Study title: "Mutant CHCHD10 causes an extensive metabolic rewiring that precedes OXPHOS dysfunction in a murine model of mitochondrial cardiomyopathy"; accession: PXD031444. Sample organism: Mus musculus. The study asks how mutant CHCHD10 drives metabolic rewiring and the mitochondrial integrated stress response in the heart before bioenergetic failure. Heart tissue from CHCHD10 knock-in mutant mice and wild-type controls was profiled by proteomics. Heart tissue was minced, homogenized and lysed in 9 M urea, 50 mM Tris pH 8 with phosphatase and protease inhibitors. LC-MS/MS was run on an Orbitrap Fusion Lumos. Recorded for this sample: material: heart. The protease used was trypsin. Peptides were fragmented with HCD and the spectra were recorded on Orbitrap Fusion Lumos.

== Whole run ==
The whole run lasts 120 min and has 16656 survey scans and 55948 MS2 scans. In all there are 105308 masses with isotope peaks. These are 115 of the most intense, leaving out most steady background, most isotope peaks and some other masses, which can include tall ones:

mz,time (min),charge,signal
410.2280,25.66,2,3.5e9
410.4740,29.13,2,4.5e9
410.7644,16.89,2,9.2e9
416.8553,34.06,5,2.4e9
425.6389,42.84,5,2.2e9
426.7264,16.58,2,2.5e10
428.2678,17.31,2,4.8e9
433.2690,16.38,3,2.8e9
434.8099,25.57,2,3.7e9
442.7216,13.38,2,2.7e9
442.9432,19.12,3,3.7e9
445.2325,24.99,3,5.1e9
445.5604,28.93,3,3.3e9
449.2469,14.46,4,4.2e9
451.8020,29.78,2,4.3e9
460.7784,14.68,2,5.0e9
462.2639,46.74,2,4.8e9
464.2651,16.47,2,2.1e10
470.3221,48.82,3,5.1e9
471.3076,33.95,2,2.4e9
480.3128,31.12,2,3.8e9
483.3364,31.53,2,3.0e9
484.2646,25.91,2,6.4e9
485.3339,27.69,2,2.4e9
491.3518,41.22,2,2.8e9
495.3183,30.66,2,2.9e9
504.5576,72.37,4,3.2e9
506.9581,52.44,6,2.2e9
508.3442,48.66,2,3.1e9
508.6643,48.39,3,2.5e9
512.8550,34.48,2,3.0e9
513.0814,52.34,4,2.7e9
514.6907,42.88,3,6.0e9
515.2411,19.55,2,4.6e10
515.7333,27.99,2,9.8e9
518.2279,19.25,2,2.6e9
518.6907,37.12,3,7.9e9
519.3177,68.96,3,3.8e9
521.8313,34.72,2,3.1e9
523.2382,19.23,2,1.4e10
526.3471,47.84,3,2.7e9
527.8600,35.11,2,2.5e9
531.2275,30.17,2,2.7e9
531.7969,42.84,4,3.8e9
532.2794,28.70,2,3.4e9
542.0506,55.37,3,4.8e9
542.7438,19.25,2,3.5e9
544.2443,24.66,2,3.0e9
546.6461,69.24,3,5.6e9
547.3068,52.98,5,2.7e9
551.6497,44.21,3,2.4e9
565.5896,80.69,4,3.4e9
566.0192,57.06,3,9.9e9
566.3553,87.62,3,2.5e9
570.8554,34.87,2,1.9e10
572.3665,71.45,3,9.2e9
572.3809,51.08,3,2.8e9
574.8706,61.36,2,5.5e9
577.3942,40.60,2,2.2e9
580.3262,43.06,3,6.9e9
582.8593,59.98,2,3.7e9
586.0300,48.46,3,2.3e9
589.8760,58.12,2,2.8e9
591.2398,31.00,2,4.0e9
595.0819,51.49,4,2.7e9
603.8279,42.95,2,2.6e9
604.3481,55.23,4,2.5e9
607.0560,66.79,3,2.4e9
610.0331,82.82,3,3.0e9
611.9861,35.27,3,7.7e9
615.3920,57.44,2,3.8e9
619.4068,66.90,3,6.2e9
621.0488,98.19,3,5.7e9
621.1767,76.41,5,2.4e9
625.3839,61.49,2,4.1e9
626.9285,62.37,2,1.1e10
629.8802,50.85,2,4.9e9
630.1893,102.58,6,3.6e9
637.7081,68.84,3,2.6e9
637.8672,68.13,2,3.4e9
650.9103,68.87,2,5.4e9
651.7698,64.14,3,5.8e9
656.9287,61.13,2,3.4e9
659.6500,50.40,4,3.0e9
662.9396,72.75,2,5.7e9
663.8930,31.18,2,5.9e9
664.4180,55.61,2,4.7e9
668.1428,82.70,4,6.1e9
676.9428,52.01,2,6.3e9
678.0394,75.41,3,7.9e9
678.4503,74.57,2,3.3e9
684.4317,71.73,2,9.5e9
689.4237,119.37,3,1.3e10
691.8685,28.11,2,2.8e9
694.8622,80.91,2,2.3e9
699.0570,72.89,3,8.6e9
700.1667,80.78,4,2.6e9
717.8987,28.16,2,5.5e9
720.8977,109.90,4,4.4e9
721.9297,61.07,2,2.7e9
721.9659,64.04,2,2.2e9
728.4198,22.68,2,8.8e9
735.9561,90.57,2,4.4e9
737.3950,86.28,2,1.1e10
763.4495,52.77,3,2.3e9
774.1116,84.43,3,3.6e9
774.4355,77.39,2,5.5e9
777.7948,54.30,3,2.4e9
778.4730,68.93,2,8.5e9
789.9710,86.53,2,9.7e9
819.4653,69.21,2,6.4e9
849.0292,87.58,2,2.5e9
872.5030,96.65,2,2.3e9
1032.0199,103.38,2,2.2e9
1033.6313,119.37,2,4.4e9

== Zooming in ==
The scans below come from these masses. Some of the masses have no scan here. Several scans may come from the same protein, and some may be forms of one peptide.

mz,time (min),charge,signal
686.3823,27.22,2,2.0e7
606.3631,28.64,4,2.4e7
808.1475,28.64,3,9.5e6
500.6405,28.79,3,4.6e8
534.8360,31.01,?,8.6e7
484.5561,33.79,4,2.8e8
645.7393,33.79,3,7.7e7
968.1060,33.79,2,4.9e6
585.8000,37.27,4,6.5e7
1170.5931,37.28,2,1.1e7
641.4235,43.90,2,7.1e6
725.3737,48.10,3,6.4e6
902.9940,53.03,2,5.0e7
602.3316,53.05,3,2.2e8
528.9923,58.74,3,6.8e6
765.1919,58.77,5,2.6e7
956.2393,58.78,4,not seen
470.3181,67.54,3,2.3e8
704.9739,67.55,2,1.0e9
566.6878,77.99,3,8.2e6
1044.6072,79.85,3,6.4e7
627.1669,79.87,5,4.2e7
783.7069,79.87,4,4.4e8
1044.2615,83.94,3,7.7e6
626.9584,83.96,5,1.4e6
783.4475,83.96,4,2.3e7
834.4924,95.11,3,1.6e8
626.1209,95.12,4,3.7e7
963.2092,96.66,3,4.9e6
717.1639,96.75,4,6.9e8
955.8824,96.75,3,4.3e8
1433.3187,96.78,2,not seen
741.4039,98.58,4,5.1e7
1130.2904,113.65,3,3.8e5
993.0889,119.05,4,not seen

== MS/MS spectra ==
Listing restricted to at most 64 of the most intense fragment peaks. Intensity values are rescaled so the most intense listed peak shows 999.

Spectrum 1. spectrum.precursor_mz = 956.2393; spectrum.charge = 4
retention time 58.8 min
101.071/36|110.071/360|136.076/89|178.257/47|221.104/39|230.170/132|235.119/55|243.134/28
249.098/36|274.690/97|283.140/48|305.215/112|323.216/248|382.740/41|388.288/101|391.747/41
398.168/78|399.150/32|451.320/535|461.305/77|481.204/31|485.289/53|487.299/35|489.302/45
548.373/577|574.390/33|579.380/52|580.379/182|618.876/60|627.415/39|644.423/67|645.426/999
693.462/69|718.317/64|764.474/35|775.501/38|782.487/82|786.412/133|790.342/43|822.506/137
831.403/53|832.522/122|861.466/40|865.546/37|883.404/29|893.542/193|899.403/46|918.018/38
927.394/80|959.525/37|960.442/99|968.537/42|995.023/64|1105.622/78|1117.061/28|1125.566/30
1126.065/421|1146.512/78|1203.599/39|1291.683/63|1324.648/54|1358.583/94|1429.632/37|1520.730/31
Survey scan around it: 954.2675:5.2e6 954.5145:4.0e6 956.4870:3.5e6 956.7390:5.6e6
Plausible peptides:
1) FK[TMTpro]LEAPDADELPRSDFDPGQDTYQHPPK[TMTpro] (confidence 0.90)
Protein: Aconitate hydratase, mitochondrial (Aco2, Q99KI0)
Peak identities: y1 = 451.32; y2 = 548.37; y2 2+ = 274.69; y3 = 645.43; y3 2+ = 323.22; y4 = 782.49; y4 2+ = 391.75; y11 2+ = 786.41; b2 = 580.38; b3 = 693.46; b4 = 822.51; b5 = 893.54; b7 = 1105.62; b9 = 1291.68; b15 2+ = 995.02; b17 2+ = 1126.07; b21 2+ = 1324.65; b24 2+ = 1520.73; y3-H2O = 627.42; y4-H2O = 764.47; b17-H2O 2+ = 1117.06; a5 = 865.55; int. HP = 235.12; int. LE = 243.13; int. PGQ = 283.14; int. DPGQ = 398.17; int. PDAD = 399.15; int. PRSDFD = 718.32; imm(Q) = 101.07; imm(H) = 110.07; imm(Y) = 136.08; cleaved tag = 305.22

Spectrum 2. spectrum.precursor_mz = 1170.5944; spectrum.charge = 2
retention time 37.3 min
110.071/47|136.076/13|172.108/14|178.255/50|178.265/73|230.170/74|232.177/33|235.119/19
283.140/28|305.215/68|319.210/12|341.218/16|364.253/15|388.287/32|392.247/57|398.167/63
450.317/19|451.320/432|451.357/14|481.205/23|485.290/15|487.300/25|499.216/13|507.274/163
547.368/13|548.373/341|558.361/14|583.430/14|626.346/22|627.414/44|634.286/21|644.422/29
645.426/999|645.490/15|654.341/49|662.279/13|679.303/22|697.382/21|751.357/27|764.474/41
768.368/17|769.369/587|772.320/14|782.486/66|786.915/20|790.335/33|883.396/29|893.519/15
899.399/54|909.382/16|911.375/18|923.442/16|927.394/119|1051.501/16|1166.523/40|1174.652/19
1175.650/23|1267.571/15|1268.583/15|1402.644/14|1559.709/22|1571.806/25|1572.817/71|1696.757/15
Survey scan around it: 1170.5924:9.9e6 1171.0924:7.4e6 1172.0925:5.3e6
Compared with scan 1, this peptide measures about 1481.75 Da lighter. Shared peaks include that scan's y1, y2, y3 and y4.
Plausible peptides:
1) [TMTpro]-SDFDPGQDTYQHPPK[TMTpro] (confidence 0.99)
Protein: Aconitate hydratase, mitochondrial (Aco2, Q99KI0)
Peak identities: y1 = 451.32; y2 = 548.37; y3 = 645.43; y4 = 782.49; y7 = 1174.65; y11 = 1571.81; b1 = 392.25; b2 = 507.27; b3 = 654.34; b4 = 769.37; b6 = 923.44; b7 = 1051.50; b8 = 1166.52; b9 = 1267.57; y3-H2O = 627.41; y4-H2O = 764.47; y5-NH3 = 893.52; b4-H2O = 751.36; a1 = 364.25; a3 = 626.35; int. HP = 235.12; int. PGQ = 283.14; int. DPGQ = 398.17; int. PGQDT = 499.22; int. PGQDTY = 662.28; imm(H) = 110.07; imm(Y) = 136.08; cleaved tag = 305.22; y7 iso1 = 1175.65; b9 iso1 = 1268.58

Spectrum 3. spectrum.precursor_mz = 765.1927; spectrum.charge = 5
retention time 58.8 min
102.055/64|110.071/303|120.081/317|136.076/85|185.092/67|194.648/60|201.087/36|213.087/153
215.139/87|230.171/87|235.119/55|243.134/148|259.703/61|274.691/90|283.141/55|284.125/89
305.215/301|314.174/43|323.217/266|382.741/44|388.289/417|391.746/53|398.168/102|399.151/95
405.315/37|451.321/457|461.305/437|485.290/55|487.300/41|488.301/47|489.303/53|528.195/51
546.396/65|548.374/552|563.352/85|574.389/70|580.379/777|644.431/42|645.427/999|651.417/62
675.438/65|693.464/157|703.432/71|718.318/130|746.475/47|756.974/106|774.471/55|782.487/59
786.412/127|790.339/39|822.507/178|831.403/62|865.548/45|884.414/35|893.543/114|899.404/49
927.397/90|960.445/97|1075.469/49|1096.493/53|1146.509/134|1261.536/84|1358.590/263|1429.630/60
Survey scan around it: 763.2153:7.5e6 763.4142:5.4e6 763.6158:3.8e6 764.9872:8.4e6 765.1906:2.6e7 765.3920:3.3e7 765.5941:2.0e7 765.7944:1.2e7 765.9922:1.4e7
Same neutral mass as scan 1, at another charge and at about the same time. Shared peaks include scan 1's y1, y2, y2 2+, y3, y3 2+, y4, y4 2+ and y11 2+.
Plausible peptides:
1) FK[TMTpro]LEAPDADELPRSDFDPGQDTYQHPPK[TMTpro] (confidence 0.90)
Protein: Aconitate hydratase, mitochondrial (Aco2, Q99KI0)
Peak identities: y1 = 451.32; y2 = 548.37; y2 2+ = 274.69; y3 = 645.43; y3 2+ = 323.22; y4 = 782.49; y4 2+ = 391.75; y11 2+ = 786.41; b2 = 580.38; b3 = 693.46; b4 = 822.51; b5 = 893.54; b2-NH3 = 563.35; a5 = 865.55; int. PD-CO = 185.09; int. EA = 201.09; int. PD = 213.09; int. LE-CO = 215.14; int. HP = 235.12; int. LE = 243.13; int. PGQ = 283.14; int. APD = 284.13; int. LEA = 314.17; int. DPGQ = 398.17; int. PDAD = 399.15; int. PDADE = 528.20; int. K[TMTpro]L = 546.40; int. K[TMTpro]LE = 675.44; int. PRSDFD = 718.32; int. K[TMTpro]LEA = 746.48; imm(E) = 102.06; imm(H) = 110.07; imm(F) = 120.08; imm(Y) = 136.08; cleaved tag = 305.22

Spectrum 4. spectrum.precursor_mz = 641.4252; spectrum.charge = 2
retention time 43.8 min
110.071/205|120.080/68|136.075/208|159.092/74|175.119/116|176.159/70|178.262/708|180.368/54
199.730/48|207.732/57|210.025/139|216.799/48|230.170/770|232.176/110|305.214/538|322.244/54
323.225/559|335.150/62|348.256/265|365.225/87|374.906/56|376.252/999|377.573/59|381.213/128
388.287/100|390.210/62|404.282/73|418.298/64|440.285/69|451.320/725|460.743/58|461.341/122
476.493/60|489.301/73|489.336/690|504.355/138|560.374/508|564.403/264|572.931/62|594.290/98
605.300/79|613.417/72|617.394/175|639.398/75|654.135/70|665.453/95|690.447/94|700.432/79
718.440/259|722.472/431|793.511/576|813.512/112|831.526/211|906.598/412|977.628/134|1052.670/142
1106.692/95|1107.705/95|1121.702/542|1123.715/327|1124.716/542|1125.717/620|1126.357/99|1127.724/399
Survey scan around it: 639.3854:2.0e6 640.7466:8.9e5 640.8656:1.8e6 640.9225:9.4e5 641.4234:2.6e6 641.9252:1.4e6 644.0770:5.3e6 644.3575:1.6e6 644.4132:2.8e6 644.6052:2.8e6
Plausible peptides:
1) [TMTpro]-AIAGTLK[TMTpro] (confidence 0.99)
Protein: Aconitate hydratase, mitochondrial (Aco2, Q99KI0) (or a close relative)
Peak identities: y1 = 451.32; y2 = 564.40; y3 = 665.45; y4 = 722.47; y5 = 793.51; y6 = 906.60; b1 = 376.25; b2 = 489.34; b3 = 560.37; b4 = 617.39; b5 = 718.44; b6 = 831.53; b5-H2O = 700.43; b6-H2O = 813.51; a1 = 348.26; a2 = 461.34; a5 = 690.45; cleaved tag = 305.21

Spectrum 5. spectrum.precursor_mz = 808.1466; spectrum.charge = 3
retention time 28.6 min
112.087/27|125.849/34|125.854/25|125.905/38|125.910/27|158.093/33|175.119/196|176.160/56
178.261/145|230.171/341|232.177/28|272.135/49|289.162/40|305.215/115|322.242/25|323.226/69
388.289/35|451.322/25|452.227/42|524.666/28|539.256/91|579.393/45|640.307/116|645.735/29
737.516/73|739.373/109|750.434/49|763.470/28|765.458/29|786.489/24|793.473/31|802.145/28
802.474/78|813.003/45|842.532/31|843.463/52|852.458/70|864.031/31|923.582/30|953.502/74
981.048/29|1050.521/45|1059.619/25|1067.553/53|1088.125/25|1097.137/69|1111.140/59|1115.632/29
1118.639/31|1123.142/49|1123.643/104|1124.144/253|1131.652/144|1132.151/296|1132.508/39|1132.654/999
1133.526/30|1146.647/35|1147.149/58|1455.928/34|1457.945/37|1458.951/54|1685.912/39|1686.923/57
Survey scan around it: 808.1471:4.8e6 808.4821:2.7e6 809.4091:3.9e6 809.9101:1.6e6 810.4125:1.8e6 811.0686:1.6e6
Plausible peptides:
1) [TMTpro]-K[TMTpro]GEK[TMTpro]NTIVTSYNR (confidence 0.99)
Protein: Aconitate hydratase, mitochondrial (Aco2, Q99KI0)
Peak identities: y1 = 175.12; y2 = 289.16; y3 = 452.23; y4 = 539.26; y5 = 640.31; y6 = 739.37; y7 = 852.46; y8 = 953.50; y9 = 1067.55; y10 2+ = 750.43; y12 = 1685.91; y12 2+ = 843.46; b1 = 737.52; b3 = 923.58; b7 2+ = 842.53; y1-NH3 = 158.09; y2-NH3 = 272.14; y9-NH3 = 1050.52; precursor-H2O 3+ = 802.15; precursor-NH3 3+ = 802.47; imm(R-NH3) = 112.09; cleaved tag = 305.22; y12 iso1 = 1686.92

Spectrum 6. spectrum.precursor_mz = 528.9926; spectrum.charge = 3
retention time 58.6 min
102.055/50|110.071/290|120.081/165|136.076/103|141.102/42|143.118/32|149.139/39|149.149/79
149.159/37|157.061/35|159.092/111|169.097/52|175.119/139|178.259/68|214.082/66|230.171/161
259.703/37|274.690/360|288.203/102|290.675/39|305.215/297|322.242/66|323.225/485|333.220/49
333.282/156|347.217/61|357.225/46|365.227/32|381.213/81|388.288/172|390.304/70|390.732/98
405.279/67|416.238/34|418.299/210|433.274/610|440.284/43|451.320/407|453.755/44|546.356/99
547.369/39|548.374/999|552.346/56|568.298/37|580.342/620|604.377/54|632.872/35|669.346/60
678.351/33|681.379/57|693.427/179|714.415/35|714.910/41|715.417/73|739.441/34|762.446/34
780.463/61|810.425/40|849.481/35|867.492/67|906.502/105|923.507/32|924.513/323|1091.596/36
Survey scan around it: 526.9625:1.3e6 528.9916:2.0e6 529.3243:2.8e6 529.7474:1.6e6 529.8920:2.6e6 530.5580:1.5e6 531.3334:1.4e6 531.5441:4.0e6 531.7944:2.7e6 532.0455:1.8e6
Plausible peptides:
1) [TMTpro]-QFISSGLPK[TMTpro] (confidence 0.99)
Protein: Aconitate hydratase, mitochondrial (Aco2, Q99KI0)
Peak identities: y1 = 451.32; y2 = 548.37; y2 2+ = 274.69; b1 = 433.27; b2 = 580.34; b3 = 693.43; b4 = 780.46; b5 = 867.49; b6 = 924.51; b4-H2O = 762.45; b5-H2O = 849.48; b6-H2O = 906.50; a1 = 405.28; a2 = 552.35; imm(F) = 120.08; cleaved tag = 305.22

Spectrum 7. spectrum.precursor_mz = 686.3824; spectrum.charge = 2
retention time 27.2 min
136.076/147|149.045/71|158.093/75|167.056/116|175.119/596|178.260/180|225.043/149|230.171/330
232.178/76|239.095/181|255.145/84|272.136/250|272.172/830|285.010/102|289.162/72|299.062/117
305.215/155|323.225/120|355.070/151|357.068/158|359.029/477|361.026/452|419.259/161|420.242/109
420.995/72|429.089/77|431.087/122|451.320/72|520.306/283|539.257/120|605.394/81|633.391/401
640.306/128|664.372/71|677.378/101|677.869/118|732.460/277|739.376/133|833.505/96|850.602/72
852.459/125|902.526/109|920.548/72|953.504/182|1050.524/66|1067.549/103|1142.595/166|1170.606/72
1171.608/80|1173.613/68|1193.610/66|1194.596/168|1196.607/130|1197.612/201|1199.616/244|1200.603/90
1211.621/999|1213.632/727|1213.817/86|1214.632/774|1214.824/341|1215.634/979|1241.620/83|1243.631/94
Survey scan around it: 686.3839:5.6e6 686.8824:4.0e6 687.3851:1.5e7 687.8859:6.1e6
Relative to scan 5, the neutral mass is about 1050.67 Da lighter. Recurring here: that scan's y1, y2, y4, y5, y6, y7 and y8.
Plausible peptides:
1) [TMTpro]-NTIVTSYNR (confidence 0.99)
Protein: Aconitate hydratase, mitochondrial (Aco2, Q99KI0)
Peak identities: y1 = 175.12; y2 = 289.16; y4 = 539.26; y5 = 640.31; y6 = 739.38; y7 = 852.46; y8 = 953.50; b1 = 419.26; b2 = 520.31; b3 = 633.39; b4 = 732.46; b5 = 833.51; b6 = 920.55; y1-NH3 = 158.09; y2-NH3 = 272.14; b6-H2O = 902.53; a3 = 605.39; precursor-H2O 2+ = 677.38; precursor-NH3 2+ = 677.87; imm(Y) = 136.08; cleaved tag = 305.22

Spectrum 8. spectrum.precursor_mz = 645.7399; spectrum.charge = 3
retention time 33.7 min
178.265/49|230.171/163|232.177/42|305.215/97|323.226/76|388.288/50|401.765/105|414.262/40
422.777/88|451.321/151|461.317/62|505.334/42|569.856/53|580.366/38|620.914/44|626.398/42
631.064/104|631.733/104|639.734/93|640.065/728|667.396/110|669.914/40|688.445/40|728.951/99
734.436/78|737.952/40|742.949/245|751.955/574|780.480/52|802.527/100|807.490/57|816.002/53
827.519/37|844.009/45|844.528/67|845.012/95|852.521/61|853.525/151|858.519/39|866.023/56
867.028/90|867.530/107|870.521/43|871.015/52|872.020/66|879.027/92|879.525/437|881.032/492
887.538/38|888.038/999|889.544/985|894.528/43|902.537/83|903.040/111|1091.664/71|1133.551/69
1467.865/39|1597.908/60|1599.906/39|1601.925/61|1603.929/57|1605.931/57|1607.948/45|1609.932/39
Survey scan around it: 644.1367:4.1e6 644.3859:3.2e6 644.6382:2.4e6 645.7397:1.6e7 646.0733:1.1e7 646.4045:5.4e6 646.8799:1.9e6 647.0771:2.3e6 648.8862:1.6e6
Plausible peptides:
1) [TMTpro]-RLNRPLTLSEK[TMTpro] (confidence 0.99)
Protein: Aconitate hydratase, mitochondrial (Aco2, Q99KI0)
Peak identities: y1 = 451.32; y2 = 580.37; y3 = 667.40; y4 = 780.48; y7 = 1091.66; y10 2+ = 737.95; b1 = 461.32; b3 = 688.45; b4 2+ = 422.78; b10 2+ = 742.95; y10-H2O 2+ = 728.95; b4-NH3 = 827.52; b4-NH3 2+ = 414.26; b7-NH3 2+ = 569.86; b8-NH3 2+ = 626.40; b9-NH3 2+ = 669.91; b10-NH3 = 1467.87; b10-NH3 2+ = 734.44; precursor-H2O 3+ = 639.73; precursor-NH3 3+ = 640.07; cleaved tag = 305.22

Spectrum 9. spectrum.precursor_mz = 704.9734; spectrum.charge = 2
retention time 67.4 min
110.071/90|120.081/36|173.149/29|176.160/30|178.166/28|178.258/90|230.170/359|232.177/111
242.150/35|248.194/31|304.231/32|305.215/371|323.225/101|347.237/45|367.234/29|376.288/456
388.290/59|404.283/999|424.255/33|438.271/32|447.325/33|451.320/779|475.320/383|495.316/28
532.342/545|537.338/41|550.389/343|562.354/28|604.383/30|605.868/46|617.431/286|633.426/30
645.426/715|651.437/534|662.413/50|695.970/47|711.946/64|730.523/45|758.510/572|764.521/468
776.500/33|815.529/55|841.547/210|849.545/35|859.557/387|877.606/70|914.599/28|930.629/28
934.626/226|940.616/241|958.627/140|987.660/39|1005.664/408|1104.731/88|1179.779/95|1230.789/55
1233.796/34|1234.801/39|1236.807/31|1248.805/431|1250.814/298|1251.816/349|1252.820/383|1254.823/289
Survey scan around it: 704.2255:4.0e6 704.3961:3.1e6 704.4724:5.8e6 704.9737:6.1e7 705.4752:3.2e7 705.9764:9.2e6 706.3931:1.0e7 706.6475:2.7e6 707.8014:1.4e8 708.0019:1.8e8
Plausible peptides:
1) [TMTpro]-VAGILTVK[TMTpro] (confidence 0.99)
Protein: Aconitate hydratase, mitochondrial (Aco2, Q99KI0)
Peak identities: y1 = 451.32; y2 = 550.39; y3 = 651.44; y4 = 764.52; y5 = 877.61; y6 = 934.63; y7 = 1005.66; b1 = 404.28; b2 = 475.32; b3 = 532.34; b4 = 645.43; b5 = 758.51; b6 = 859.56; b7 = 958.63; y3-H2O = 633.43; y7-H2O = 987.66; b6-H2O = 841.55; b7-H2O = 940.62; a1 = 376.29; a2 = 447.33; a4 = 617.43; a7 = 930.63; precursor-H2O 2+ = 695.97; int. AGI = 242.15; cleaved tag = 305.22

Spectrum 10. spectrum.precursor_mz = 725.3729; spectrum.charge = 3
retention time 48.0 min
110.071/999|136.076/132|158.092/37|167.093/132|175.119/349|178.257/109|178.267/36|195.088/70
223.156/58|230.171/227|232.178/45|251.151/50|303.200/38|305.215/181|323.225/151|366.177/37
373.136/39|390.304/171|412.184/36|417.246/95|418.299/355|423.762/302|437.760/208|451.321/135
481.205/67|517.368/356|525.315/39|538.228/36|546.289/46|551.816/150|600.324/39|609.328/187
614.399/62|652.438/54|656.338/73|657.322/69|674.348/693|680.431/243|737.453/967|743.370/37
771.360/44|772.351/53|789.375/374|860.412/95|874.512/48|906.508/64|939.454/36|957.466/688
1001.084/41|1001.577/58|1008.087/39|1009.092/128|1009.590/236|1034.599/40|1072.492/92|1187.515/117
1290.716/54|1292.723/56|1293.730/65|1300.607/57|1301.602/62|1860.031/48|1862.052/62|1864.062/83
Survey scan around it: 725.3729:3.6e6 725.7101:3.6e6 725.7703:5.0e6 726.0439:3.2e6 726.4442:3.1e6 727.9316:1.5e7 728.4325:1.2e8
Plausible peptides:
1) [TMTpro]-IVYGHLDDPAN[Deamidated]QEIER (confidence 0.99)
Protein: Aconitate hydratase, mitochondrial (Aco2, Q99KI0)
Peak identities: y1 = 175.12; y3 = 417.25; y4 = 546.29; y5 = 674.35; y6 = 789.38; y7 = 860.41; y8 = 957.47; y9 = 1072.49; y10 = 1187.52; y11 = 1300.61; b1 = 418.30; b2 = 517.37; b3 = 680.43; b4 = 737.45; b5 = 874.51; b5 2+ = 437.76; b7 2+ = 551.82; b8 2+ = 609.33; y1-NH3 = 158.09; y5-H2O = 656.34; y5-NH3 = 657.32; y6-H2O = 771.36; y6-NH3 = 772.35; y8-H2O = 939.45; b8-H2O 2+ = 600.32; a1 = 390.30; a3 = 652.44; int. GH-CO = 167.09; int. GH = 195.09; int. HL-CO = 223.16; int. HL = 251.15; int. HLD = 366.18; int. N[Deamidated]QE = 373.14; int. PAN[Deamidated]Q = 412.18; int. HLDD = 481.21; imm(H) = 110.07; imm(Y) = 136.08; cleaved tag = 305.22; y11 iso1 = 1301.60

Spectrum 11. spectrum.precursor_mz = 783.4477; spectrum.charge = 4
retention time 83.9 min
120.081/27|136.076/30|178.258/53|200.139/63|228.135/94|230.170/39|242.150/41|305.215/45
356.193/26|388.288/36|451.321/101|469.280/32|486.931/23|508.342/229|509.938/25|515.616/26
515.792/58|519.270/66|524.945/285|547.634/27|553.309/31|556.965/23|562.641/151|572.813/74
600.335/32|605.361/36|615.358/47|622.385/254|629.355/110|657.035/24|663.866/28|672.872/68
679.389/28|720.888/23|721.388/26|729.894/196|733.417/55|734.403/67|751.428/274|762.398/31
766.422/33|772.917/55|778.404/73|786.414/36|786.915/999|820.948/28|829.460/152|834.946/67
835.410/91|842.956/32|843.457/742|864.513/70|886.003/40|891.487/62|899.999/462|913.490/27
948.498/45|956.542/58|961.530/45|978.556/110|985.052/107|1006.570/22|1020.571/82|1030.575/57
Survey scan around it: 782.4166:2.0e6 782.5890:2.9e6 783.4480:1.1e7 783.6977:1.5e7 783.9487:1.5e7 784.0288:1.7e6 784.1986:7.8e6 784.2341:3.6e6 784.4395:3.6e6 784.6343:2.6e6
Plausible peptides:
1) [TMTpro]-FRGHLDNISNNLLIGAINIENGK[TMTpro] (confidence 0.99)
Protein: Aconitate hydratase, mitochondrial (Aco2, Q99KI0)
Peak identities: y1 = 451.32; y2 = 508.34; y3 = 622.39; y4 = 751.43; y5 = 864.51; y6 = 978.56; b6 = 1030.58; b6 2+ = 515.79; b7 2+ = 572.81; b8 2+ = 629.36; b9 2+ = 672.87; b10 2+ = 729.89; b10 3+ = 486.93; b11 2+ = 786.92; b11 3+ = 524.95; b12 2+ = 843.46; b12 3+ = 562.64; b13 2+ = 900.00; b13 3+ = 600.34; b14 2+ = 956.54; b15 2+ = 985.05; b15 3+ = 657.04; b16 2+ = 1020.57; y3-NH3 = 605.36; y4-H2O = 733.42; y4-NH3 = 734.40; y6-NH3 = 961.53; b9-H2O 2+ = 663.87; b10-H2O 2+ = 720.89; b11-NH3 2+ = 778.40; b12-NH3 2+ = 834.95; b13-NH3 2+ = 891.49; int. NI-CO = 200.14; int. NI = 228.14; int. IGA = 242.15; int. GAIN = 356.19; imm(F) = 120.08; cleaved tag = 305.22; b10-H2O 2+ iso1 = 721.39

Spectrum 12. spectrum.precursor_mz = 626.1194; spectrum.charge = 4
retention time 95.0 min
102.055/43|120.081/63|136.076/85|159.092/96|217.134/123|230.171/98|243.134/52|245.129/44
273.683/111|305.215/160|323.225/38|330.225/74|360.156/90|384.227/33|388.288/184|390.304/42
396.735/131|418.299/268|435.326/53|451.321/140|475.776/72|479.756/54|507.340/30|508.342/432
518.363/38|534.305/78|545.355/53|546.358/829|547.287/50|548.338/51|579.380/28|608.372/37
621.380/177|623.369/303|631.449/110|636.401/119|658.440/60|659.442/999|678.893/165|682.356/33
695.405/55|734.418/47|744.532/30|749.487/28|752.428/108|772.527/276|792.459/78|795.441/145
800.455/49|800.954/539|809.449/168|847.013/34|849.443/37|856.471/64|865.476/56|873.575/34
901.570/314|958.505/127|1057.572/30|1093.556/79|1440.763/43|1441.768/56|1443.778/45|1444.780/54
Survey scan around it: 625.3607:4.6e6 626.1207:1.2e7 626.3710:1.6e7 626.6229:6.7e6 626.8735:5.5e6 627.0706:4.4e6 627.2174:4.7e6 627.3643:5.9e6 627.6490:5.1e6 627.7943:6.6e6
Plausible peptides:
1) [TMTpro]-LQLLEPFDK[TMTpro]WDGK[TMTpro] (confidence 0.99)
Protein: Aconitate hydratase, mitochondrial (Aco2, Q99KI0)
Peak identities: y1 = 451.32; y2 = 508.34; y3 = 623.37; y4 = 809.45; y5 2+ = 621.38; y6 2+ = 678.89; y7 2+ = 752.43; y8 2+ = 800.95; y8 3+ = 534.31; y9 2+ = 865.48; b1 = 418.30; b2 = 546.36; b3 = 659.44; b4 = 772.53; b5 = 901.57; b9 2+ = 847.01; y9-H2O 2+ = 856.47; a1 = 390.30; a2 = 518.36; a3 = 631.45; a4 = 744.53; a5 = 873.58; int. PF-CO = 217.13; int. LE = 243.13; int. PF = 245.13; int. PFD = 360.16; int. DK[TMTpro] = 548.34; int. FDK[TMTpro] = 695.41; int. DK[TMTpro]W = 734.42; int. PFDK[TMTpro] = 792.46; int. DK[TMTpro]WD = 849.44; imm(E) = 102.06; imm(F) = 120.08; imm(W) = 159.09; cleaved tag = 305.22

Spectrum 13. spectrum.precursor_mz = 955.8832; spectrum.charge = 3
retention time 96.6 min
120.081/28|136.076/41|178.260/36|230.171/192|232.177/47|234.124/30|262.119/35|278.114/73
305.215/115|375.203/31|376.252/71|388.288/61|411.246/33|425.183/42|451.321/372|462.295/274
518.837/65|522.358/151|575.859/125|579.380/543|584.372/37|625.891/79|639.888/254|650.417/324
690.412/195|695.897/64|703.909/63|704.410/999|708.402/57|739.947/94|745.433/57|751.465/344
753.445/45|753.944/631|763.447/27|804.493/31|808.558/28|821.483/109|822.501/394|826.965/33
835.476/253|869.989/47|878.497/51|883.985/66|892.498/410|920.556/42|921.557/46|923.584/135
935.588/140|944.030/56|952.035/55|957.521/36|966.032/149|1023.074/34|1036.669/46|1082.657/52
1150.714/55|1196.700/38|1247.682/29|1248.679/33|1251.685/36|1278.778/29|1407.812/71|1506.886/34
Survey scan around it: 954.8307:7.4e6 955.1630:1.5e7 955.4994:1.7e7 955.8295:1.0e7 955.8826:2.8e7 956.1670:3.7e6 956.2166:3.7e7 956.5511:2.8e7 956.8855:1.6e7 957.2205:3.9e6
Plausible peptides:
1) [TMTpro]-AK[TMTpro]DINQEVYNFLATAGAK[TMTpro] (confidence 0.99)
Protein: Aconitate hydratase, mitochondrial (Aco2, Q99KI0)
Peak identities: y1 = 451.32; y2 = 522.36; y3 = 579.38; y4 = 650.42; y5 = 751.47; y6 = 822.50; y7 = 935.59; y8 = 1082.66; y9 = 1196.70; b1 = 376.25; b2 = 808.56; b3 = 923.58; b3 2+ = 462.30; b4 = 1036.67; b4 2+ = 518.84; b5 = 1150.71; b5 2+ = 575.86; b6 = 1278.78; b6 2+ = 639.89; b7 = 1407.81; b7 2+ = 704.41; b8 = 1506.89; b8 2+ = 753.94; b9 2+ = 835.48; b10 2+ = 892.50; b11 2+ = 966.03; y6-H2O = 804.49; b7-NH3 2+ = 695.90; b8-NH3 2+ = 745.43; b9-NH3 2+ = 826.97; b10-NH3 2+ = 883.99; b11-NH3 2+ = 957.52; int. NF-CO = 234.12; int. NF = 262.12; int. YN = 278.11; int. NFL = 375.20; int. YNF = 425.18; imm(F) = 120.08; imm(Y) = 136.08; cleaved tag = 305.22

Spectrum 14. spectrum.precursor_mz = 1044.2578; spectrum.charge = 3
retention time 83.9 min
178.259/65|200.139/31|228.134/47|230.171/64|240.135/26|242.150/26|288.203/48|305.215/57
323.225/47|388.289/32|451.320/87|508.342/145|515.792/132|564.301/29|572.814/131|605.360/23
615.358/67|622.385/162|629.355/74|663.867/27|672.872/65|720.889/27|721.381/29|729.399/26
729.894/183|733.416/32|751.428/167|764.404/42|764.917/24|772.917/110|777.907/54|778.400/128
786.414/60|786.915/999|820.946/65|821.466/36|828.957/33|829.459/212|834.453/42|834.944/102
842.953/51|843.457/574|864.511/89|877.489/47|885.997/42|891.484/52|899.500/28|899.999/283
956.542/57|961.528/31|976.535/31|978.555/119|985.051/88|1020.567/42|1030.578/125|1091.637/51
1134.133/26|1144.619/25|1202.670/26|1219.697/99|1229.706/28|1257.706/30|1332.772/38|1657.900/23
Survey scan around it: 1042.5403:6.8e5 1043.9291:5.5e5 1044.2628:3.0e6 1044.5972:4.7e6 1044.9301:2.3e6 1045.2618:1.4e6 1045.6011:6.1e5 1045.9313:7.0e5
Same neutral mass as scan 11, in a different charge state and at about the same time. The peaks in common include that scan's b15 2+, b16 2+, y1, y2, y3, y4, y5 and y6.
Plausible peptides:
1) [TMTpro]-FRGHLDNISNNLLIGAINIENGK[TMTpro] (confidence 0.99)
Protein: Aconitate hydratase, mitochondrial (Aco2, Q99KI0)
Peak identities: y1 = 451.32; y2 = 508.34; y3 = 622.39; y4 = 751.43; y5 = 864.51; y6 = 978.56; y7 = 1091.64; y9 = 1219.70; y10 = 1332.77; b6 = 1030.58; b6 2+ = 515.79; b7 = 1144.62; b7 2+ = 572.81; b8 = 1257.71; b8 2+ = 629.36; b9 2+ = 672.87; b10 2+ = 729.89; b11 2+ = 786.92; b12 2+ = 843.46; b13 2+ = 900.00; b14 2+ = 956.54; b15 2+ = 985.05; b16 2+ = 1020.57; b18 2+ = 1134.13; y3-NH3 = 605.36; y4-H2O = 733.42; y6-NH3 = 961.53; y9-NH3 = 1202.67; b7-NH3 2+ = 564.30; b9-H2O 2+ = 663.87; b10-H2O 2+ = 720.89; b10-NH3 2+ = 721.38; b11-H2O 2+ = 777.91; b11-NH3 2+ = 778.40; b12-H2O 2+ = 834.45; b12-NH3 2+ = 834.94; b13-NH3 2+ = 891.48; b15-NH3 2+ = 976.54; a8 = 1229.71; int. NI-CO = 200.14; int. NI = 228.13; int. IGA = 242.15; cleaved tag = 305.22

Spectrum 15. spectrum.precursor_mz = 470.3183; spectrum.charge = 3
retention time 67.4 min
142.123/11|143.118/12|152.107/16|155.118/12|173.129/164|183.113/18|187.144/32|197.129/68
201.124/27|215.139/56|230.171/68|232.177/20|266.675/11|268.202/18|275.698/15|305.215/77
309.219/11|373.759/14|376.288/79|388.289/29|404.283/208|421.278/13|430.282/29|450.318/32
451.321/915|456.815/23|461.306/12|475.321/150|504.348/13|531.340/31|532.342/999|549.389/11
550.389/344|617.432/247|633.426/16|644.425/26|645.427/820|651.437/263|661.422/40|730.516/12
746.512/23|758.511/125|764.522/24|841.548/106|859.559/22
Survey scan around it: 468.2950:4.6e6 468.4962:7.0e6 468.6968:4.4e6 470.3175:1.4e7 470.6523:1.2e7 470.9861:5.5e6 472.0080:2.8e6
Same neutral mass as scan 9, at another charge and at about the same time. Shared peaks include that scan's b3, b4, b5, b6, y1, y2, y3 and y4.
Plausible peptides:
1) [TMTpro]-VAGILTVK[TMTpro] (confidence 0.99)
Protein: Aconitate hydratase, mitochondrial (Aco2, Q99KI0)
Peak identities: y1 = 451.32; y2 = 550.39; y2 2+ = 275.70; y3 = 651.44; y4 = 764.52; b1 = 404.28; b2 = 475.32; b3 = 532.34; b4 = 645.43; b5 = 758.51; b6 = 859.56; y3-H2O = 633.43; y4-H2O = 746.51; y4-H2O 2+ = 373.76; b6-H2O = 841.55; a1 = 376.29; a3 = 504.35; a4 = 617.43; a5 = 730.52; int. TV-CO = 173.13; int. TV-H2O = 183.11; int. LT-CO = 187.14; int. LT-H2O = 197.13; int. TV = 201.12; int. LT = 215.14; cleaved tag = 305.22

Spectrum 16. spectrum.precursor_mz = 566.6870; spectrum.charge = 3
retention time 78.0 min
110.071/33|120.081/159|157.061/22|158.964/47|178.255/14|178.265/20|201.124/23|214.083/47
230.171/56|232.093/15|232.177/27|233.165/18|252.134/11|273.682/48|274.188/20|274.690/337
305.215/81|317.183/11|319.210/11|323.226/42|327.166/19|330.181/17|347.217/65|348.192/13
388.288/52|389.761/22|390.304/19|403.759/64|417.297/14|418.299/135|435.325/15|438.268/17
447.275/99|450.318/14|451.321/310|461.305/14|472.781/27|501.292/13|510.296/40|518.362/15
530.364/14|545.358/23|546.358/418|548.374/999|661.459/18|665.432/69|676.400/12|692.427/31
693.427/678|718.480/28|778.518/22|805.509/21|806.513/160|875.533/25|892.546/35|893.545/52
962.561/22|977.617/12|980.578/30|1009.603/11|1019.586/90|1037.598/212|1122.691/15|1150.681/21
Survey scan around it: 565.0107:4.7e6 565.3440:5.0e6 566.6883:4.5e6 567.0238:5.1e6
Relative to scan 6, this peptide measures about 113.08 Da heavier. The peaks in common include scan 6's y1, y2 and y2 2+. Moved by the same mass: scan 6's b1 to 546.36 (b2 here), b2 to 693.43 (b3 here), b3 to 806.51 (b4 here), b4 to 893.55 (b5 here), b5 to 980.58 (b6 here).
Plausible peptides:
1) [TMTpro]-LQFISSGLPK[TMTpro] (confidence 0.99)
Protein: Aconitate hydratase, mitochondrial (Aco2, Q99KI0)
Peak identities: y1 = 451.32; y2 = 548.37; y2 2+ = 274.69; y3 = 661.46; y4 = 718.48; y5 = 805.51; y6 = 892.55; b1 = 418.30; b2 = 546.36; b3 = 693.43; b4 = 806.51; b5 = 893.55; b6 = 980.58; b7 = 1037.60; b8 = 1150.68; y2-H2O = 530.36; b3-NH3 = 676.40; b5-H2O = 875.53; b6-H2O = 962.56; b7-H2O = 1019.59; a1 = 390.30; a2 = 518.36; a3 = 665.43; a4 = 778.52; a7 = 1009.60; a8 = 1122.69; int. IS = 201.12; int. SSG-H2O = 214.08; int. SSG = 232.09; int. FIS-H2O = 330.18; int. FIS = 348.19; imm(F) = 120.08; cleaved tag = 305.22

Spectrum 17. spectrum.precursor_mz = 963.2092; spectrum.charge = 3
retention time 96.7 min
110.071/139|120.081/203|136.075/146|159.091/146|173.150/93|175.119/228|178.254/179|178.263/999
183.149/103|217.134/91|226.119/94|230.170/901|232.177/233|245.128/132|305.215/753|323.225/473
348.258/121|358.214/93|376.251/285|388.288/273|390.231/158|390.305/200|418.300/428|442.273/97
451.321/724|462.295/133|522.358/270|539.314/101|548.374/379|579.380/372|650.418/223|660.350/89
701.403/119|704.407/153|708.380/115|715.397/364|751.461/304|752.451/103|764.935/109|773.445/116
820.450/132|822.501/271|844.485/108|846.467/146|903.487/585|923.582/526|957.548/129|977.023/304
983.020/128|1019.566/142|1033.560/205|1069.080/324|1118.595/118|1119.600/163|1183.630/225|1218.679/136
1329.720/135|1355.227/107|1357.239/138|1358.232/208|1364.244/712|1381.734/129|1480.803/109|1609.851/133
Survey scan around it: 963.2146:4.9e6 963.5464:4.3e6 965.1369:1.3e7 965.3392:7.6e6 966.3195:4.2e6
Compared with scan 13, this peptide measures about 21.98 Da heavier. The peaks in common include that scan's b3, b3 2+, y1, y2, y3, y4, y5 and y6. Moved by the same mass, divided by the ion's charge: scan 13's b7 2+ to 715.40, b8 2+ to 764.94, b9 2+ to 846.47, b10 2+ to 903.49, b11 2+ to 977.02.
Plausible peptides:
1) [TMTpro]-AK[TMTpro]DINQEVYNFLATAGAK[TMTpro] + a sodium ion in place of a proton (+21.982 Da) (site open) (confidence 0.90)
Protein: Aconitate hydratase, mitochondrial (Aco2, Q99KI0)
Peak identities: y1 = 451.32; y2 = 522.36; y3 = 579.38; y4 = 650.42; y5 = 751.46; y6 = 822.50; y12 = 1609.85; y15 2+ = 983.02; b1 = 376.25; b3 = 923.58; b3 2+ = 462.30; b7 2+ = 715.40; b8 2+ = 764.94; b9 2+ = 846.47; b10 2+ = 903.49; b11 2+ = 977.02; b12 2+ = 1033.56; b13 2+ = 1069.08; b14 2+ = 1119.60; b16 2+ = 1183.63; a1 = 348.26; imm(F) = 120.08; imm(Y) = 136.08; cleaved tag = 305.22

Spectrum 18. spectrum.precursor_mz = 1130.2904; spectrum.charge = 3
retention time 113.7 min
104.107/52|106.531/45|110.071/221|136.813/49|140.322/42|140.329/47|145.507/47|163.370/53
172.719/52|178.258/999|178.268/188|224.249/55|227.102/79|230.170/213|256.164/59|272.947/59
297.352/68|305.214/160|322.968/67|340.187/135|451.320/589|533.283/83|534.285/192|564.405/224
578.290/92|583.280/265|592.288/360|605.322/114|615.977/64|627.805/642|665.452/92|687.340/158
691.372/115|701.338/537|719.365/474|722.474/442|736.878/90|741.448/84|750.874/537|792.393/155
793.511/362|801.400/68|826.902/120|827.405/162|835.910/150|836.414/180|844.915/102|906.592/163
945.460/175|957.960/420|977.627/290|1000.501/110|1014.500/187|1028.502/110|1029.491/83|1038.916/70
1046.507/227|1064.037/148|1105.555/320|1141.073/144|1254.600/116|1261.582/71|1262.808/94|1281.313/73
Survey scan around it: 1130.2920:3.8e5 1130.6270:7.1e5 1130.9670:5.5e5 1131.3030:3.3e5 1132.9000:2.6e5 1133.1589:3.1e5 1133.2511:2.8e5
Relative to scan 4, this peptide measures about 2107.01 Da heavier. The peaks in common include that scan's y1, y2, y3, y4, y5 and y6.
Plausible peptides:
1) [TMTpro]-NDANPETHAFVTSPEIVTALAIAGTLK[TMTpro] (confidence 0.99)
Protein: Aconitate hydratase, mitochondrial (Aco2, Q99KI0)
Peak identities: y1 = 451.32; y2 = 564.41; y3 = 665.45; y4 = 722.47; y5 = 793.51; y6 = 906.59; y7 = 977.63; y10 = 1262.81; b2 = 534.29; b3 = 605.32; b4 = 719.37; b6 = 945.46; b7 = 1046.51; b8 2+ = 592.29; b9 = 1254.60; b9 2+ = 627.81; b10 2+ = 701.34; b11 2+ = 750.87; b12 2+ = 801.40; b13 2+ = 844.92; b15 2+ = 957.96; b16 2+ = 1014.50; b17 2+ = 1064.04; b7-H2O = 1028.50; b7-NH3 = 1029.49; b8-H2O 2+ = 583.28; b12-H2O 2+ = 792.39; b13-H2O 2+ = 835.91; b18-H2O 2+ = 1105.56; b19-H2O 2+ = 1141.07; a4 = 691.37; int. PE = 227.10; int. ALA = 256.16; int. PEI = 340.19; imm(H) = 110.07; cleaved tag = 305.21; b13-H2O 2+ iso1 = 836.41

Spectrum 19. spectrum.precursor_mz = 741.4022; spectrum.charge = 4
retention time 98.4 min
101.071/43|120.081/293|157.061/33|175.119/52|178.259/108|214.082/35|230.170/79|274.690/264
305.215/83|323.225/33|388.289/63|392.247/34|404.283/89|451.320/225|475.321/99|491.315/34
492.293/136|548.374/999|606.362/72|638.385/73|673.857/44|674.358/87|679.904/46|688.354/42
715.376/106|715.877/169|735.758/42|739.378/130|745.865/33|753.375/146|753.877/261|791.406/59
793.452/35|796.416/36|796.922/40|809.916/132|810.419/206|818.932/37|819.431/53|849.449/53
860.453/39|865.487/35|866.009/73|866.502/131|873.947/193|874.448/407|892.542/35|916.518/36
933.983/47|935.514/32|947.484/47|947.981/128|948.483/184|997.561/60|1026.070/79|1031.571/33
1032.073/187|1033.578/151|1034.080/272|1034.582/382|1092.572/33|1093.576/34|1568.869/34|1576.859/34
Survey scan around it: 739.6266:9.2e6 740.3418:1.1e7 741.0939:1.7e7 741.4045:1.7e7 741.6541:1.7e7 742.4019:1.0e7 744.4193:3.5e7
Plausible peptides:
1) [TMTpro]-VAMQDATAQM[Oxidation]AMLQFISSGLPK[TMTpro] (confidence 0.50)
2) [TMTpro]-VAMQDATAQMAM[Oxidation]LQFISSGLPK[TMTpro] (confidence 0.40)
Localization is not certain.
Protein: Aconitate hydratase, mitochondrial (Aco2, Q99KI0)
Peak identities for the first candidate: y1 = 451.32; y2 = 548.37; y2 2+ = 274.69; y6 = 892.54; b1 = 404.28; b2 = 475.32; b3 = 606.36; b5 = 849.45; b8 = 1092.57; imm(Q) = 101.07; imm(F) = 120.08; cleaved tag = 305.22; b8 iso1 = 1093.58
Likely co-fragmented peptide: [TMTpro]-SVFPEAIIIRPSDIFGR, charge 3, m/z 741.10; its peaks: y1 = 175.12; b2 = 491.32; y4 = 492.29; b3 = 638.39; y7 = 791.41; b6 = 935.51

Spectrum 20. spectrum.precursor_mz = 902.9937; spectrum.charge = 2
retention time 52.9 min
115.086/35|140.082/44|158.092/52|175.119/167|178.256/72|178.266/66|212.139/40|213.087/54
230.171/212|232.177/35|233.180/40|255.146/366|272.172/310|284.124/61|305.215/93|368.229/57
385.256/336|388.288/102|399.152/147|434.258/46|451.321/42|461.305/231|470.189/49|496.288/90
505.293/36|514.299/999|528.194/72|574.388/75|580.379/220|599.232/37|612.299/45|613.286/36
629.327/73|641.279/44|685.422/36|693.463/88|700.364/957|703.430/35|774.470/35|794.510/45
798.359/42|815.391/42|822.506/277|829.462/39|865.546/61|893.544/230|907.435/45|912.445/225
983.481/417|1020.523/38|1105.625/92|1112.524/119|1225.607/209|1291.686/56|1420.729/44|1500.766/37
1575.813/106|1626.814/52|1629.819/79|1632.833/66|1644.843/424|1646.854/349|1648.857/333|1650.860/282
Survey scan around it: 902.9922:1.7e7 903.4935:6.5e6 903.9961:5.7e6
Against scan 3, the neutral mass is about 2016.95 Da lighter. The peaks in common include scan 3's b2, b3, b4 and b5.
Plausible peptides:
1) FK[TMTpro]LEAPDADELPR (confidence 0.99)
Protein: Aconitate hydratase, mitochondrial (Aco2, Q99KI0)
Peak identities: y1 = 175.12; y2 = 272.17; y3 = 385.26; y4 = 514.30; y5 = 629.33; y6 = 700.36; y7 = 815.39; y8 = 912.45; y9 = 983.48; y10 = 1112.52; y11 = 1225.61; y12 2+ = 829.46; b2 = 580.38; b3 = 693.46; b4 = 822.51; b5 = 893.54; b7 = 1105.63; b9 = 1291.69; b10 = 1420.73; y1-NH3 = 158.09; y2-NH3 = 255.15; y3-NH3 = 368.23; y4-H2O = 496.29; y5-NH3 = 612.30; y7-NH3 = 798.36; a4 = 794.51; a5 = 865.55; int. PD = 213.09; int. APD = 284.12; int. PDAD = 399.15; int. PDADE = 528.19; int. PDADEL = 641.28; cleaved tag = 305.22

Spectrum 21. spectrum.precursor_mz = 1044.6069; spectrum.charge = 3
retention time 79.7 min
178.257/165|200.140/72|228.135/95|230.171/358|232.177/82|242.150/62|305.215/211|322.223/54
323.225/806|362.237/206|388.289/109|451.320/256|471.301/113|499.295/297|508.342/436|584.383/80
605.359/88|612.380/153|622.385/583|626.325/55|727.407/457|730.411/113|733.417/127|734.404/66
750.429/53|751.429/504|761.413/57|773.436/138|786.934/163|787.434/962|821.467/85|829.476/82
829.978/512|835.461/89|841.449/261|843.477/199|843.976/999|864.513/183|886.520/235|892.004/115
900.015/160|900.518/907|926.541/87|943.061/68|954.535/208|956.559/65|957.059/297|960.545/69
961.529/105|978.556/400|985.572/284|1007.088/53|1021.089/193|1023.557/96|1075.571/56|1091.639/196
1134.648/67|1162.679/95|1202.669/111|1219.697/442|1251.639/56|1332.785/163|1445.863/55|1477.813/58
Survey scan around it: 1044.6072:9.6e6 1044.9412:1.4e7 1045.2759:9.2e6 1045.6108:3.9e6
Plausible peptides:
1) [TMTpro]-FRGHLDNISNNLLIGAINIENGK[TMTpro] with an M+1 precursor (confidence 0.85)
2) something else (confidence 0.15)
Protein: Aconitate hydratase, mitochondrial (Aco2, Q99KI0)
Peak identities: y1 = 451.32; y2 = 508.34; y3 = 622.39; y4 = 751.43; y5 = 864.51; y6 = 978.56; y7 = 1091.64; y8 = 1162.68; y9 = 1219.70; y10 = 1332.79; y11 = 1445.86; y3-NH3 = 605.36; y4-H2O = 733.42; y4-NH3 = 734.40; y6-H2O = 960.55; y6-NH3 = 961.53; y9-NH3 = 1202.67; y16-NH3 2+ = 985.57; int. IGA = 242.15; cleaved tag = 305.22

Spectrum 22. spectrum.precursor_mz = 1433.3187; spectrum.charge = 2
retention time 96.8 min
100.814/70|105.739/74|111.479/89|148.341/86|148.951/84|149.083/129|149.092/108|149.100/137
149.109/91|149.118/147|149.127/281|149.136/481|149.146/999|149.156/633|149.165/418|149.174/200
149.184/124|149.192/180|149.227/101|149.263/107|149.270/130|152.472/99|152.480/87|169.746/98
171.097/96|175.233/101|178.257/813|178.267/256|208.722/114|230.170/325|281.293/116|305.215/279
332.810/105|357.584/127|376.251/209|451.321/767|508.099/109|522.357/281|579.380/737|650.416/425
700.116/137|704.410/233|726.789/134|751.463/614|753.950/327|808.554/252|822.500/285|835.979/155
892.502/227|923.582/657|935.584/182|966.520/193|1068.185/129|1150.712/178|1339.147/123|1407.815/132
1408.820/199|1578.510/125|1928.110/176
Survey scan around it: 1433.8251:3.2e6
The same neutral mass as scan 13, at another charge and at about the same time. Shared peaks include that scan's b10 2+, y1, y2, y3, y4, y5, y6 and y7.
Plausible peptides:
1) [TMTpro]-AK[TMTpro]DINQEVYNFLATAGAK[TMTpro] (confidence 0.99)
Protein: Aconitate hydratase, mitochondrial (Aco2, Q99KI0)
Peak identities: y1 = 451.32; y2 = 522.36; y3 = 579.38; y4 = 650.42; y5 = 751.46; y6 = 822.50; y7 = 935.58; b1 = 376.25; b2 = 808.55; b3 = 923.58; b5 = 1150.71; b7 = 1407.82; b10 2+ = 892.50; cleaved tag = 305.22; b7 iso1 = 1408.82

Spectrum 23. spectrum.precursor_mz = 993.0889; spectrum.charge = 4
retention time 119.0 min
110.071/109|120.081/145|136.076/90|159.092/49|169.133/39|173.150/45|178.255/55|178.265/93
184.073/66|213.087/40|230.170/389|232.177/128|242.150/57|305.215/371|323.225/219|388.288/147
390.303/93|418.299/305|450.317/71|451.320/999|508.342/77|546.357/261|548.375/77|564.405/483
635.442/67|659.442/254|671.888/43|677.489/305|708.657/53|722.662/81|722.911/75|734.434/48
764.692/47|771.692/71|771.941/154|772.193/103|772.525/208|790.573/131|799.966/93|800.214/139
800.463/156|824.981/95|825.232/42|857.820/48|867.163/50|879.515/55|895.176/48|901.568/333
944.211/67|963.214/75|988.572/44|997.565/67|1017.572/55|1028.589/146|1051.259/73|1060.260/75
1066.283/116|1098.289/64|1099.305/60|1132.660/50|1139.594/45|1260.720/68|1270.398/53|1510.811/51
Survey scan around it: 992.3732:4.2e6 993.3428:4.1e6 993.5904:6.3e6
Relative to scan 12, this peptide measures about 1467.88 Da heavier. Shared peaks include that scan's b1, b2, b3, b4, b5 and y1.
Plausible peptides:
1) [TMTpro]-LQLLEPFDK[TMTpro]WDGK[TMTpro]DLEDLQ[Ammonia-loss]ILIK[TMTpro] (confidence 0.65)
2) something else (confidence 0.35)
Protein: Aconitate hydratase, mitochondrial (Aco2, Q99KI0), if the peptide is right
Peak identities: y1 = 451.32; y2 = 564.41; y3 = 677.49; y4 = 790.57; b1 = 418.30; b2 = 546.36; b3 = 659.44; b4 = 772.53; b5 = 901.57; b8 = 1260.72; b11 2+ = 997.57; b20 3+ = 1098.29; b12-NH3 2+ = 1017.57; a1 = 390.30; precursor-H2O 4+ = 988.57; int. QL = 242.15; imm(F) = 120.08; imm(W) = 159.09; cleaved tag = 305.22

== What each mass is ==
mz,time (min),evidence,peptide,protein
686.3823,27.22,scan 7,[TMTpro]-NTIVTSYNR,Aco2
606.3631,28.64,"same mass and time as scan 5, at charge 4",[TMTpro]-K[TMTpro]GEK[TMTpro]NTIVTSYNR,Aco2
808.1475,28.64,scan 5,[TMTpro]-K[TMTpro]GEK[TMTpro]NTIVTSYNR,Aco2
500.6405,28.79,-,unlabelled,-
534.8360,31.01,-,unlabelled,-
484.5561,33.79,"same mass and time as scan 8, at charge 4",[TMTpro]-RLNRPLTLSEK[TMTpro],Aco2
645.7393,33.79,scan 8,[TMTpro]-RLNRPLTLSEK[TMTpro],Aco2
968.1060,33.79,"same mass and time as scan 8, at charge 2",[TMTpro]-RLNRPLTLSEK[TMTpro],Aco2
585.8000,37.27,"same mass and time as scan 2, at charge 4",[TMTpro]-SDFDPGQDTYQHPPK[TMTpro],Aco2
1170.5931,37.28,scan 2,[TMTpro]-SDFDPGQDTYQHPPK[TMTpro],Aco2
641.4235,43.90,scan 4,[TMTpro]-AIAGTLK[TMTpro],Aco2 (or a close relative)
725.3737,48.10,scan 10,[TMTpro]-IVYGHLDDPAN[Deamidated]QEIER,Aco2
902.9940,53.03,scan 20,FK[TMTpro]LEAPDADELPR,Aco2
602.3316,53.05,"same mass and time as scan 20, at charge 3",FK[TMTpro]LEAPDADELPR,Aco2
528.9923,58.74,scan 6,[TMTpro]-QFISSGLPK[TMTpro],Aco2
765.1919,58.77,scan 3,FK[TMTpro]LEAPDADELPRSDFDPGQDTYQHPPK[TMTpro],Aco2
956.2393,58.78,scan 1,FK[TMTpro]LEAPDADELPRSDFDPGQDTYQHPPK[TMTpro],Aco2
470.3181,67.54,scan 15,[TMTpro]-VAGILTVK[TMTpro],Aco2
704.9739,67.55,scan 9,[TMTpro]-VAGILTVK[TMTpro],Aco2
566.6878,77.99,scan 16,[TMTpro]-LQFISSGLPK[TMTpro],Aco2
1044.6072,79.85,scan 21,[TMTpro]-FRGHLDNISNNLLIGAINIENGK[TMTpro] with an M+1 precursor,Aco2
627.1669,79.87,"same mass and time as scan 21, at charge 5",[TMTpro]-FRGHLDNISNNLLIGAINIENGK[TMTpro] with an M+1 precursor,Aco2
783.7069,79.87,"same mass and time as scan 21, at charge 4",[TMTpro]-FRGHLDNISNNLLIGAINIENGK[TMTpro] with an M+1 precursor,Aco2
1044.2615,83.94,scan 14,[TMTpro]-FRGHLDNISNNLLIGAINIENGK[TMTpro],Aco2
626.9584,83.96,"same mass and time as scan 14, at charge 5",[TMTpro]-FRGHLDNISNNLLIGAINIENGK[TMTpro],Aco2
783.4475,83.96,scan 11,[TMTpro]-FRGHLDNISNNLLIGAINIENGK[TMTpro],Aco2
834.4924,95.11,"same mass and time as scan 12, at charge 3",[TMTpro]-LQLLEPFDK[TMTpro]WDGK[TMTpro],Aco2
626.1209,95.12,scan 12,[TMTpro]-LQLLEPFDK[TMTpro]WDGK[TMTpro],Aco2
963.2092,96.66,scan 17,[TMTpro]-AK[TMTpro]DINQEVYNFLATAGAK[TMTpro] with a sodium ion in place of a proton (+21.982 Da) (unlocalised),Aco2
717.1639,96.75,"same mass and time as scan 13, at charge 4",[TMTpro]-AK[TMTpro]DINQEVYNFLATAGAK[TMTpro],Aco2
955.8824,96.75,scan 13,[TMTpro]-AK[TMTpro]DINQEVYNFLATAGAK[TMTpro],Aco2
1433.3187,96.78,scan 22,[TMTpro]-AK[TMTpro]DINQEVYNFLATAGAK[TMTpro],Aco2
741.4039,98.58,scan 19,[TMTpro]-VAMQDATAQM[Oxidation]AMLQFISSGLPK[TMTpro] (site uncertain),Aco2
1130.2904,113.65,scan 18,[TMTpro]-NDANPETHAFVTSPEIVTALAIAGTLK[TMTpro],Aco2
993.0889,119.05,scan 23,[TMTpro]-LQLLEPFDK[TMTpro]WDGK[TMTpro]DLEDLQ[Ammonia-loss]ILIK[TMTpro] (uncertain),"Aco2, if the peptide is right"

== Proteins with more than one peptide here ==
- Scans 1, 2, 3, 4, 5, 6, 7, 8, 9, 10, 11, 12, 13, 14, 15, 16, 17, 18, 19, 20, 21 and 22: 16 peptides of Aconitate hydratase, mitochondrial (Aco2, Q99KI0). These scans cover residues 58-84, 96-117, 143-160, 251-258, 462-474, 480-506, 522-549, 565-577 and 606-628 of its 780 residues. 1 of the peptides could also come from a close relative. Scan 23 may belong here too.